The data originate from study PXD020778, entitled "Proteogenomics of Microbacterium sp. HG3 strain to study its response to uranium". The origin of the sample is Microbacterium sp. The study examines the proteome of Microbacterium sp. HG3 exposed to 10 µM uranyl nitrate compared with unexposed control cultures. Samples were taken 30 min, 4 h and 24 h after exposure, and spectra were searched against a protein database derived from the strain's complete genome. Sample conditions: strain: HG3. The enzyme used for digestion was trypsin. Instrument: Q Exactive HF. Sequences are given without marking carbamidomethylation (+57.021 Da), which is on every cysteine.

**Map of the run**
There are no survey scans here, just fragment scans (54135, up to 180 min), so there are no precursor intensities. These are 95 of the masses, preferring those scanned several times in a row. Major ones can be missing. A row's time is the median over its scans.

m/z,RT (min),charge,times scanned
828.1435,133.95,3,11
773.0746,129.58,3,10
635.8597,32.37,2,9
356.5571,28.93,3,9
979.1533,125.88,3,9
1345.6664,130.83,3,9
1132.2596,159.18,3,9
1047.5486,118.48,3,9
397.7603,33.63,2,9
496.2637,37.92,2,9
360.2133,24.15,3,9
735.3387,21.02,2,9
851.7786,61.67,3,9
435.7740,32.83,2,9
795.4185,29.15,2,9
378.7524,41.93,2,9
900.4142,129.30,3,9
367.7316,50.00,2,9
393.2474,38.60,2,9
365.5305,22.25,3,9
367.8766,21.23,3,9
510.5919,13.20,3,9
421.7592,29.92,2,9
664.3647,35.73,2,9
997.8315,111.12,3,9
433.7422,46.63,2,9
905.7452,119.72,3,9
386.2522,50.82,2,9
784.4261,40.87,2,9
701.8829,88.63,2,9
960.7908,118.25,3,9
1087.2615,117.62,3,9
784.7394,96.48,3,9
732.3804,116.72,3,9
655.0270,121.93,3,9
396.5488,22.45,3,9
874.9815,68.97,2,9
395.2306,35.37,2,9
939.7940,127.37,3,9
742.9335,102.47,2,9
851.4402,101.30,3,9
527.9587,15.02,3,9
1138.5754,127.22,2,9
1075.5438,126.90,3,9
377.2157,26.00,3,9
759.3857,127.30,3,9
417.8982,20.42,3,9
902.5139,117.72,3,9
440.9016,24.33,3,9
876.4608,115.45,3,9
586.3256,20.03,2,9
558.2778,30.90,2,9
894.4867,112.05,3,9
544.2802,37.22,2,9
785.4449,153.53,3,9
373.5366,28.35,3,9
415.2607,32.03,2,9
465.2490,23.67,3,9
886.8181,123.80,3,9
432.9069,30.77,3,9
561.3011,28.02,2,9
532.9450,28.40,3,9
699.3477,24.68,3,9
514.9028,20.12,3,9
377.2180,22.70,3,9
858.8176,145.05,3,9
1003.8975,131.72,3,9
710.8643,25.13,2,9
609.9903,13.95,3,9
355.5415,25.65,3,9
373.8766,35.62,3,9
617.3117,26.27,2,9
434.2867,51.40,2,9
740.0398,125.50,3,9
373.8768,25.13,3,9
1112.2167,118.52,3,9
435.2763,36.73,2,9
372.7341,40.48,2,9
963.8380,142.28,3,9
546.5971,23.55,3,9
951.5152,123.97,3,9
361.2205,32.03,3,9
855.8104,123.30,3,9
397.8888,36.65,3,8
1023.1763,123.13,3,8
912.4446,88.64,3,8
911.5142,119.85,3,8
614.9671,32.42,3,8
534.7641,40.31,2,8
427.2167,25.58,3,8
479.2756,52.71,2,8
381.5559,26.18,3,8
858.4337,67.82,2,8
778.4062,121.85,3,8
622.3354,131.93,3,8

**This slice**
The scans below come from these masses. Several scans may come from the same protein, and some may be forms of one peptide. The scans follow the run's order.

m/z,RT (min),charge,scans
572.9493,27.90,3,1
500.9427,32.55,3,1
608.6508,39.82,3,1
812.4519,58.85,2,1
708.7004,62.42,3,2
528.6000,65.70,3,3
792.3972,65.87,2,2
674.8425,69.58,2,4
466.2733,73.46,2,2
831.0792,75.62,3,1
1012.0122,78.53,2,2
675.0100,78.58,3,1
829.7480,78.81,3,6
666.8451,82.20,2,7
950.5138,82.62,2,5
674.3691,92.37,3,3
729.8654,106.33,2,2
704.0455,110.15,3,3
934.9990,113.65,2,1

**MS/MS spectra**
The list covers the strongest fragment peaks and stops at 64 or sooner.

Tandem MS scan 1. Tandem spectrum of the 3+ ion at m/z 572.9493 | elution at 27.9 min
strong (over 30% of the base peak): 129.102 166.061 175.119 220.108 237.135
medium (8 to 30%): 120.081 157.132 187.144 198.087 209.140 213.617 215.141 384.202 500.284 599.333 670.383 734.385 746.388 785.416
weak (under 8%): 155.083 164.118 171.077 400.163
Best hit: VHFDGPSKDAVELM[+15.9949]R - fairly confident
Peak labels:
175.119 → y1 +R
734.385 → y6
237.135 → b2 +VH
384.202 → b3 +F
500.284 → y4-CH4SO
785.416 → y7-CH4SO
209.140 → a2
400.163 → internal-HFD
120.081 → immonium F

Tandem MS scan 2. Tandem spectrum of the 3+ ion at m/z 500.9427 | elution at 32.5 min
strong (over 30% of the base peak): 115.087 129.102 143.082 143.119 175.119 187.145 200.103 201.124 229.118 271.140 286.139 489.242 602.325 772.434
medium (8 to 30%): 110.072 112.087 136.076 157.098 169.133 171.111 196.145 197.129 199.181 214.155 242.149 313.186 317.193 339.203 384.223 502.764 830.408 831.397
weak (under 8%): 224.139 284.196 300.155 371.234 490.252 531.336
Best hit: AAQLLGVSDDTVRR - fairly confident
Peak labels:
175.119 → y1 +R
531.336 → y4 +TVR
502.764 → y9(2+)
143.082 → b2 +AA
271.140 → b3 +Q
384.223 → b4 +L
830.408 → y7-H2O
831.397 → y7-NH3
115.087 → a2
284.196 → internal-LLG
313.186 → internal-AQL
112.087 → immonium R-NH3

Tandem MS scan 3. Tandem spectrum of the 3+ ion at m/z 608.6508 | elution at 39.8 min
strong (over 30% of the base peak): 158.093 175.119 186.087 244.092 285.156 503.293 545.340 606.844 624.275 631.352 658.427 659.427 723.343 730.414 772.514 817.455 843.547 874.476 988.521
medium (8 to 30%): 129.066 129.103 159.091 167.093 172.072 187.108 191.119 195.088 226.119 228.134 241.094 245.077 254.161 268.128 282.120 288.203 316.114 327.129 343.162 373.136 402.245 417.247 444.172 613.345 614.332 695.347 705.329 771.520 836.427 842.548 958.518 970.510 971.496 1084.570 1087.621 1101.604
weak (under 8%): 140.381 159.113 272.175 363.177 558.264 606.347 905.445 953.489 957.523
Best hit: GHSVNEVLNGSVQTNLR - confident
Peak labels:
175.119 → y1 +R
288.203 → y2 +L
402.245 → y3 +N
503.293 → y4 +T
631.352 → y5 +Q
730.414 → y6 +V
817.455 → y7 +S
874.476 → y8 +G
988.521 → y9 +N
1101.604 → y10 +L
195.088 → b2 +GH
282.120 → b3 +S
624.275 → b6 +VNE
723.343 → b7 +V
836.427 → b8 +L
158.093 → y1-NH3
613.345 → y5-H2O
614.332 → y5-NH3
970.510 → y9-H2O
971.496 → y9-NH3
1084.570 → y10-NH3
363.177 → b4-H2O
705.329 → b7-H2O
167.093 → a2
695.347 → a7
159.113 → internal-SV-CO
172.072 → internal-NG
187.108 → internal-SV
228.134 → internal-LN
244.092 → internal-NE
285.156 → internal-LNG
343.162 → internal-VNE

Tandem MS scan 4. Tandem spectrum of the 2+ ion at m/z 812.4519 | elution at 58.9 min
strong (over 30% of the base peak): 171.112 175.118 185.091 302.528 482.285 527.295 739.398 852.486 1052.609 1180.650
Best hit: GITTAQTVLAWHVAR - confident
Peak labels:
175.118 → y1 +R
482.285 → y4 +HVA
739.398 → y6 +AW
852.486 → y7 +L
1052.609 → y9 +TV
1180.650 → y10 +Q
171.112 → b2 +GI

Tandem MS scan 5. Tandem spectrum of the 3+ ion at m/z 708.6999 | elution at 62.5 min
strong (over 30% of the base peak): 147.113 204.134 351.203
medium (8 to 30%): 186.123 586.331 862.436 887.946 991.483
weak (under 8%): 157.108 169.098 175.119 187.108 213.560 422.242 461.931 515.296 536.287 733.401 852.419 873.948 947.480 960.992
Best hit: RSALSAFEELRAEQNAFGK - confident
Peak labels:
147.113 → y1 +K
204.134 → y2 +G
351.203 → y3 +F
422.242 → y4 +A
536.287 → y5 +N
515.296 → b5
586.331 → b6 +A
733.401 → b7 +F
862.436 → b8 +E
991.483 → b9 +E
960.992 → b17(2+)
186.123 → y2-H2O
187.108 → y2-NH3

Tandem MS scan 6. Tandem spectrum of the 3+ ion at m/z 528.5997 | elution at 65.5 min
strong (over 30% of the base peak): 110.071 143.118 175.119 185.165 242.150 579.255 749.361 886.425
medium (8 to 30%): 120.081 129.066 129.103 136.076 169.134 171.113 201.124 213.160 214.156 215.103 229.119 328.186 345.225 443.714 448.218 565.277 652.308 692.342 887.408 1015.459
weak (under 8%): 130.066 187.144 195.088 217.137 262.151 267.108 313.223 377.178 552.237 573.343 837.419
Best hit: AGIVDLEHGIMASDR - confident
Peak labels:
175.119 → y1 +R
377.178 → y3 +SD
448.218 → y4 +A
579.255 → y5 +M
692.342 → y6 +I
749.361 → y7 +G
886.425 → y8 +H
443.714 → y8(2+)
1015.459 → y9 +E
129.066 → b2 +AG
242.150 → b3 +I
214.156 → a3
143.118 → internal-GI-CO
171.113 → internal-GI
185.165 → internal-IV-CO
195.088 → internal-HG
201.124 → internal-DL-CO
213.160 → internal-IV
215.103 → internal-VD
229.119 → internal-DL
267.108 → internal-EH
328.186 → internal-IVD
110.071 → immonium H

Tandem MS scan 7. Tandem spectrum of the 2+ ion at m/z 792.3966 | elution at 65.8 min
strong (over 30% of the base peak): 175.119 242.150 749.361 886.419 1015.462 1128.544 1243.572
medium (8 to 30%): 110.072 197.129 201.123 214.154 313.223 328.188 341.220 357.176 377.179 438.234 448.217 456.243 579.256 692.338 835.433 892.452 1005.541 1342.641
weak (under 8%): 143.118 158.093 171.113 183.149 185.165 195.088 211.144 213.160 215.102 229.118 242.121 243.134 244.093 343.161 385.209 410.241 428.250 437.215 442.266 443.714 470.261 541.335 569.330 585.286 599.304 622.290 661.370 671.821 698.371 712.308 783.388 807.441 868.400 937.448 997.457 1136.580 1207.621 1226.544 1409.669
The same neutral mass as scan 6, in a different charge state and at about the same time. Recurring here: that scan's y3, y4, y5, y6, y7, y8, y8(2+) and y9.
Best hit: AGIVDLEHGIMASDR - confident
Peak labels:
175.119 → y1 +R
377.179 → y3 +SD
448.217 → y4 +A
579.256 → y5 +M
692.338 → y6 +I
749.361 → y7 +G
886.419 → y8 +H
443.714 → y8(2+)
1015.462 → y9 +E
1128.544 → y10 +L
1243.572 → y11 +D
622.290 → y11(2+)
1342.641 → y12 +V
671.821 → y12(2+)
242.150 → b3 +AGI
341.220 → b4 +V
456.243 → b5 +D
569.330 → b6 +L
698.371 → b7 +E
835.433 → b8 +H
892.452 → b9 +G
1005.541 → b10 +I
1136.580 → b11 +M
1207.621 → b12 +A
1409.669 → b14 +SD
158.093 → y1-NH3
868.400 → y8-H2O
997.457 → y9-H2O
1226.544 → y11-NH3
438.234 → b5-H2O
214.154 → a3
313.223 → a4
428.250 → a5
541.335 → a6
783.388 → prec-H2O(2+)
143.118 → internal-GI-CO
171.113 → internal-GI
185.165 → internal-IV-CO
195.088 → internal-HG
201.123 → internal-DL-CO
213.160 → internal-IV
215.102 → internal-VD
229.118 → internal-DL
243.134 → internal-LE
328.188 → internal-IVD
385.209 → internal-GIVD
437.215 → internal-LEHG
110.072 → immonium H

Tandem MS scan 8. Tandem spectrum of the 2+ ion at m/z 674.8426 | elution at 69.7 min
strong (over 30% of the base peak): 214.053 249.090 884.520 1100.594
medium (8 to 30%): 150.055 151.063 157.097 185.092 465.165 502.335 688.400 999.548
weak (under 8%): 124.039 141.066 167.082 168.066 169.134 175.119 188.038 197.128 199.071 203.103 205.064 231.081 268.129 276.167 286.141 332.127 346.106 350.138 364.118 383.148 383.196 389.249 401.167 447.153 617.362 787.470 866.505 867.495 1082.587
Best hit: TM[+15.9949]TDPVADLLTR - confident
Peak labels:
175.119 → y1 +R
276.167 → y2 +T
389.249 → y3 +L
502.335 → y4 +L
617.362 → y5 +D
688.400 → y6 +A
787.470 → y7 +V
884.520 → y8 +P
999.548 → y9 +D
1100.594 → y10 +T
249.090 → b2 +TM[+15.9949]
350.138 → b3 +T
465.165 → b4 +D
866.505 → y8-H2O
867.495 → y8-NH3
1082.587 → y10-H2O
185.092 → b2-CH4SO
231.081 → b2-H2O
286.141 → b3-CH4SO
332.127 → b3-H2O
401.167 → b4-CH4SO
447.153 → b4-H2O
169.134 → internal-PV-CO
197.128 → internal-PV
346.106 → internal-M[+15.9949]TD-H2O
364.118 → internal-M[+15.9949]TD

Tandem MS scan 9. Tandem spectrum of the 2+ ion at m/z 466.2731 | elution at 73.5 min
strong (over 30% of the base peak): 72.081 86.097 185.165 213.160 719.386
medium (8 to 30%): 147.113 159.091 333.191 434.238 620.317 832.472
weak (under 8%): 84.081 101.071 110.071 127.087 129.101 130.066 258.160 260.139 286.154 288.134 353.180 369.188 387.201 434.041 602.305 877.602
Best hit: VLVWTWK - confident
Peak labels:
147.113 → y1 +K
333.191 → y2 +W
434.238 → y3 +T
620.317 → y4 +W
719.386 → y5 +V
832.472 → y6 +L
213.160 → b2 +VL
129.101 → y1-H2O
602.305 → y4-H2O
185.165 → a2
258.160 → internal-VW-CO
260.139 → internal-WT-CO
286.154 → internal-VW
288.134 → internal-WT
369.188 → internal-VWT-H2O
387.201 → internal-VWT
72.081 → immonium V
84.081 → immonium K-NH3
86.097 → immonium L/I
159.091 → immonium W

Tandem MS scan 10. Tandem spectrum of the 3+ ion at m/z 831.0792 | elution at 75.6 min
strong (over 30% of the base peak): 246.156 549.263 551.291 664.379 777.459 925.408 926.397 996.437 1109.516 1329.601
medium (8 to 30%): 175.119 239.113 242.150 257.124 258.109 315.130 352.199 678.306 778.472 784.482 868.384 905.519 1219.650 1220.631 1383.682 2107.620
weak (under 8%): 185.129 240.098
Best hit: THIAQILQQEGYIAGW[+3.9949]ETSDAR - fairly confident
Peak labels:
175.119 → y1 +R
246.156 → y2 +A
549.263 → y5 +TSD
678.306 → y6 +E
868.384 → y7 +W[+3.9949]
925.408 → y8 +G
996.437 → y9 +A
1109.516 → y10 +I
1329.601 → y12 +GY
239.113 → b2 +TH
352.199 → b3 +I
551.291 → b5 +AQ
664.379 → b6 +I
777.459 → b7 +L
905.519 → b8 +Q
1219.650 → b11 +QEG
185.129 → internal-IA
240.098 → internal-QE-H2O
242.150 → internal-QI
257.124 → internal-QQ
258.109 → internal-QE
315.130 → internal-QEG

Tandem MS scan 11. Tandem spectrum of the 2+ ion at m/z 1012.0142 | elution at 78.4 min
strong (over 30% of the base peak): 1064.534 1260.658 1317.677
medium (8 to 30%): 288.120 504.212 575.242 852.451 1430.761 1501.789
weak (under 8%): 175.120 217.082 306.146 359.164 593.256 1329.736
Best hit: SEAYAALGPVPDSVASAYVR - fairly confident
Peak labels:
175.120 → y1 +R
852.451 → y8
1064.534 → y10 +PD
1260.658 → y12 +PV
1317.677 → y13 +G
1430.761 → y14 +L
1501.789 → y15 +A
217.082 → b2 +SE
288.120 → b3 +A
593.256 → b6 +YAA
504.212 → b5-H2O
575.242 → b6-H2O
306.146 → internal-AYA

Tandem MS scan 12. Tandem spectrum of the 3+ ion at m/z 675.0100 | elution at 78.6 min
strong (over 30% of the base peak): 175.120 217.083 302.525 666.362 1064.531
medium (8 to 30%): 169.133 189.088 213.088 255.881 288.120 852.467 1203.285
The same neutral mass as scan 11, at another charge and at about the same time. Recurring here: that scan's b2, b3, y1, y8 and y10.
Best hit: SEAYAALGPVPDSVASAYVR - fairly confident
Peak labels:
175.120 → y1 +R
666.362 → y6
852.467 → y8 +SV
1064.531 → y10 +PD
217.083 → b2 +SE
288.120 → b3 +A
189.088 → a2
213.088 → internal-PD

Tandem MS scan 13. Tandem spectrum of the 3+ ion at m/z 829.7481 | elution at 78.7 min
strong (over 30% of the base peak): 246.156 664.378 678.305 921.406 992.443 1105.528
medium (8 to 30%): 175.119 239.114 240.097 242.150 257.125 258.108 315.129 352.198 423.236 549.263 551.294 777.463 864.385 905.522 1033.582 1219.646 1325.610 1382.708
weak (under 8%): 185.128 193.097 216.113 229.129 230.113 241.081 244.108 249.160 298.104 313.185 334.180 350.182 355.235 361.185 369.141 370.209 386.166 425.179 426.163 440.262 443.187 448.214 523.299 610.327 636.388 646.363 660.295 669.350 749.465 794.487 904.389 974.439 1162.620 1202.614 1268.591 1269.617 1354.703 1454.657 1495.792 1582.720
Compared with scan 10, this peptide measures about 3.99 Da lighter. The peaks in common include that scan's b6, b7, b8, b11, y1, y2, y5 and y6. Moved by the same mass: that scan's y7 to 864.385, y8 to 921.406, y9 to 992.443, y10 to 1105.528, y12 to 1325.610.
Best hit: THIAQILQQEGYIAGWETSDAR - confident
Peak labels:
175.119 → y1 +R
246.156 → y2 +A
361.185 → y3 +D
448.214 → y4 +S
549.263 → y5 +T
678.305 → y6 +E
864.385 → y7 +W
921.406 → y8 +G
992.443 → y9 +A
1105.528 → y10 +I
1268.591 → y11 +Y
1325.610 → y12 +G
1454.657 → y13 +E
1582.720 → y14 +Q
239.114 → b2 +TH
352.198 → b3 +I
423.236 → b4 +A
551.294 → b5 +Q
664.378 → b6 +I
777.463 → b7 +L
905.522 → b8 +Q
1033.582 → b9 +Q
1162.620 → b10 +E
1219.646 → b11 +G
610.327 → b11(2+)
1382.708 → b12 +Y
1495.792 → b13 +I
229.129 → y2-NH3
660.295 → y6-H2O
904.389 → y8-NH3
974.439 → y9-H2O
646.363 → b6-H2O
1202.614 → b11-NH3
523.299 → a5
636.388 → a6
749.465 → a7
185.128 → internal-IA
216.113 → internal-GW-CO
230.113 → internal-QE-CO
240.097 → internal-QE-H2O
242.150 → internal-QI
244.108 → internal-GW
257.125 → internal-QQ
258.108 → internal-QE
313.185 → internal-IAQ
315.129 → internal-QEG
355.235 → internal-QIL
370.209 → internal-LQQ
386.166 → internal-QQE
443.187 → internal-QQEG

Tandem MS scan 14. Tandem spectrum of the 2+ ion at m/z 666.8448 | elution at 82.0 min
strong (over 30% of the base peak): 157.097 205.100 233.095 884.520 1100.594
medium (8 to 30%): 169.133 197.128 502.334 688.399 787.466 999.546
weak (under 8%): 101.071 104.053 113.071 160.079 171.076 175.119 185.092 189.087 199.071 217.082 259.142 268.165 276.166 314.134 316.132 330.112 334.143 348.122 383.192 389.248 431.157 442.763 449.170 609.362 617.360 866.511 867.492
Compared with scan 8, the neutral mass is about 16.00 Da lighter. Recurring here: scan 8's y3, y4, y5, y6, y7, y8, y9 and y10. Shifted by that mass: that scan's b2 to 233.095, b3 to 334.143, b4 to 449.170.
Best hit: TMTDPVADLLTR - confident
Peak labels:
175.119 → y1 +R
276.166 → y2 +T
389.248 → y3 +L
502.334 → y4 +L
617.360 → y5 +D
688.399 → y6 +A
787.466 → y7 +V
884.520 → y8 +P
442.763 → y8(2+)
999.546 → y9 +D
1100.594 → y10 +T
233.095 → b2 +TM
334.143 → b3 +T
449.170 → b4 +D
259.142 → y2-NH3
866.511 → y8-H2O
867.492 → y8-NH3
316.132 → b3-H2O
431.157 → b4-H2O
205.100 → a2
169.133 → internal-PV-CO
189.087 → internal-TD-CO
197.128 → internal-PV
199.071 → internal-TD-H2O
217.082 → internal-TD
268.165 → internal-PVA
314.134 → internal-TDP
330.112 → internal-MTD-H2O
348.122 → internal-MTD
383.192 → internal-DPVA
609.362 → internal-PVADLL
104.053 → immonium M

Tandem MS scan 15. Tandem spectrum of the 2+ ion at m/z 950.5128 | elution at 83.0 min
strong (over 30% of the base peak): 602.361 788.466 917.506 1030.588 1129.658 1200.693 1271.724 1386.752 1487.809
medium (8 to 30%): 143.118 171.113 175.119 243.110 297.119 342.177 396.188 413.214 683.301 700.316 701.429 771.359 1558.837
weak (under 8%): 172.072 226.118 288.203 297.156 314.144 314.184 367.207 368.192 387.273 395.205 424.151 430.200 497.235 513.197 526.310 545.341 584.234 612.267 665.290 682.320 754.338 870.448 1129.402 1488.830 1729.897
Best hit: AVGNATDAAVLESVGGTVLR - confident
Peak labels:
175.119 → y1 +R
288.203 → y2 +L
387.273 → y3 +V
545.341 → y5 +GT
602.361 → y6 +G
701.429 → y7 +V
788.466 → y8 +S
917.506 → y9 +E
1030.588 → y10 +L
1129.658 → y11 +V
1200.693 → y12 +A
1271.724 → y13 +A
1386.752 → y14 +D
1487.809 → y15 +T
1558.837 → y16 +A
1729.897 → y18 +GN
171.113 → b2 +AV
342.177 → b4 +GN
413.214 → b5 +A
700.316 → b8 +TDA
771.359 → b9 +A
395.205 → b5-H2O
396.188 → b5-NH3
497.235 → b6-NH3
612.267 → b7-NH3
682.320 → b8-H2O
683.301 → b8-NH3
754.338 → b9-NH3
143.118 → a2
314.184 → a4
172.072 → internal-GN
243.110 → internal-GNA

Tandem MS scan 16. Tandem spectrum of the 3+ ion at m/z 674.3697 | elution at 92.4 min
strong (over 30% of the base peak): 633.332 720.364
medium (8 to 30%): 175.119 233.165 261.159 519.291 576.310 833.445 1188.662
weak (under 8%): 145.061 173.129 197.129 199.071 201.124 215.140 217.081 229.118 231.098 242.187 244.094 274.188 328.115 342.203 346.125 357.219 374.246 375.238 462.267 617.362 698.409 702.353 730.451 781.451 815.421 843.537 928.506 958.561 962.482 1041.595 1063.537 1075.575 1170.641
Best hit: LFLKDLIDTEISGGGSTVR - confident
Peak labels:
175.119 → y1 +R
274.188 → y2 +V
375.238 → y3 +T
462.267 → y4 +S
519.291 → y5 +G
576.310 → y6 +G
633.332 → y7 +G
720.364 → y8 +S
833.445 → y9 +I
962.482 → y10 +E
1063.537 → y11 +T
261.159 → b2 +LF
374.246 → b3 +L
617.362 → b5 +KD
730.451 → b6 +L
843.537 → b7 +I
958.561 → b8 +D
1188.662 → b10 +TE
702.353 → y8-H2O
1041.595 → b9-H2O
1170.641 → b10-H2O
233.165 → a2
145.061 → internal-SG
173.129 → internal-IS-CO
199.071 → internal-DT-H2O
201.124 → internal-IS
217.081 → internal-DT
229.118 → internal-DL
231.098 → internal-TE
242.187 → internal-LK
328.115 → internal-DTE-H2O
342.203 → internal-DLI
346.125 → internal-DTE

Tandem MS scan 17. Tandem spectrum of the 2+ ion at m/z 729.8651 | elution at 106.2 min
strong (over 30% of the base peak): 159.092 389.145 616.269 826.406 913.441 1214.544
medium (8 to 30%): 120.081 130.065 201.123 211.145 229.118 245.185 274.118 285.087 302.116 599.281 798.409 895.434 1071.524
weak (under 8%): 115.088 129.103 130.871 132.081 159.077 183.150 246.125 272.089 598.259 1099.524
Best hit: DADRGTPLSWDLL - fairly confident
Peak labels:
245.185 → y2 +LL
616.269 → b6
826.406 → b8 +PL
913.441 → b9 +S
1099.524 → b10 +W
1214.544 → b11 +D
598.259 → b6-H2O
895.434 → b9-H2O
159.077 → a2
798.409 → a8
1071.524 → a10
183.150 → internal-PL-CO
201.123 → internal-LS
211.145 → internal-PL
229.118 → internal-DL
246.125 → internal-SW-CO
274.118 → internal-SW
302.116 → internal-WD
389.145 → internal-SWD
599.281 → internal-PLSWD
159.092 → immonium W

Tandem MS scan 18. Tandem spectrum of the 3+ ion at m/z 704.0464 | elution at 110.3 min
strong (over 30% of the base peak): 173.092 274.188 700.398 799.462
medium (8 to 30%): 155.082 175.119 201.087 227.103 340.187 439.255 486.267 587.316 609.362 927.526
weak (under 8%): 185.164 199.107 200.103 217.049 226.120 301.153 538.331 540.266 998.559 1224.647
Best hit: AEPELVVAMATAQVLTPDVR - confident
Peak labels:
175.119 → y1 +R
274.188 → y2 +V
486.267 → y4 +PD
587.316 → y5 +T
700.398 → y6 +L
799.462 → y7 +V
927.526 → y8 +Q
998.559 → y9 +A
201.087 → b2 +AE
540.266 → b5 +PEL
173.092 → a2
199.107 → internal-TP
200.103 → internal-AQ
227.103 → internal-EP
301.153 → internal-TAQ
340.187 → internal-PEL
439.255 → internal-PELV
609.362 → internal-PELVVA

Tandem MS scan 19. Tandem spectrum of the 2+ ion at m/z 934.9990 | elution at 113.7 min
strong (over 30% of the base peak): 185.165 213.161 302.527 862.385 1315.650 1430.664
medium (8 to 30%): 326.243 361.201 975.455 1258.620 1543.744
Best hit: VLLIDGPSVLGWEEWR - confident
Peak labels:
361.201 → y2 +WR
862.385 → y6
975.455 → y7 +L
1258.620 → y10 +PSV
1315.650 → y11 +G
1430.664 → y12 +D
1543.744 → y13 +I
213.161 → b2 +VL
326.243 → b3 +L
185.165 → a2

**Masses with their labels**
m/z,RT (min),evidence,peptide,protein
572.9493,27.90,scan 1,VHFDGPSKDAVELM[+15.9949]R,-
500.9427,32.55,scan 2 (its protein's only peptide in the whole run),AAQLLGVSDDTVRR,MerR family transcriptional regulator (A0A4Y4B8Q3) (rests on one peptide)
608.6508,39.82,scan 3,GHSVNEVLNGSVQTNLR,-
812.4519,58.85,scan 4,GITTAQTVLAWHVAR,Aldo/keto reductase (A0AAJ5VE29)
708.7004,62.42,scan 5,RSALSAFEELRAEQNAFGK,-
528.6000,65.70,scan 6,AGIVDLEHGIMASDR,-
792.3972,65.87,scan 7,AGIVDLEHGIMASDR,-
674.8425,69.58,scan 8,TM[+15.9949]TDPVADLLTR,rpsH
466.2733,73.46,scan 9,VLVWTWK,Uncharacterized protein (A0AAD3X2V0)
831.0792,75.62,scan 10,THIAQILQQEGYIAGW[+3.9949]ETSDAR,rpsH
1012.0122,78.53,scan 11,SEAYAALGPVPDSVASAYVR,-
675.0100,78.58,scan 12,SEAYAALGPVPDSVASAYVR,-
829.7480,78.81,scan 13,THIAQILQQEGYIAGWETSDAR,rpsH
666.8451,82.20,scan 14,TMTDPVADLLTR,rpsH
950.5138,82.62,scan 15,AVGNATDAAVLESVGGTVLR,-
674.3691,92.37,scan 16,LFLKDLIDTEISGGGSTVR,-
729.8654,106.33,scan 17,DADRGTPLSWDLL,-
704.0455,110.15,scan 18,AEPELVVAMATAQVLTPDVR,Uncharacterized protein (A0AAD3X2V0)
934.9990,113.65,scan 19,VLLIDGPSVLGWEEWR,-

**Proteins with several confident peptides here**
- Scans 8, 10, 13 and 14: 2 peptides of Small ribosomal subunit protein uS8 (rpsH, A0A4Y4B6G3, Microbacterium maritypicum). These scans cover residues 2-13 and 34-55 of its 132 residues.
- Scans 9 and 18: 2 peptides of Uncharacterized protein (F6W70_00950, A0AAD3X2V0, Microbacterium maritypicum). These scans cover residues 72-98 of its 195 residues.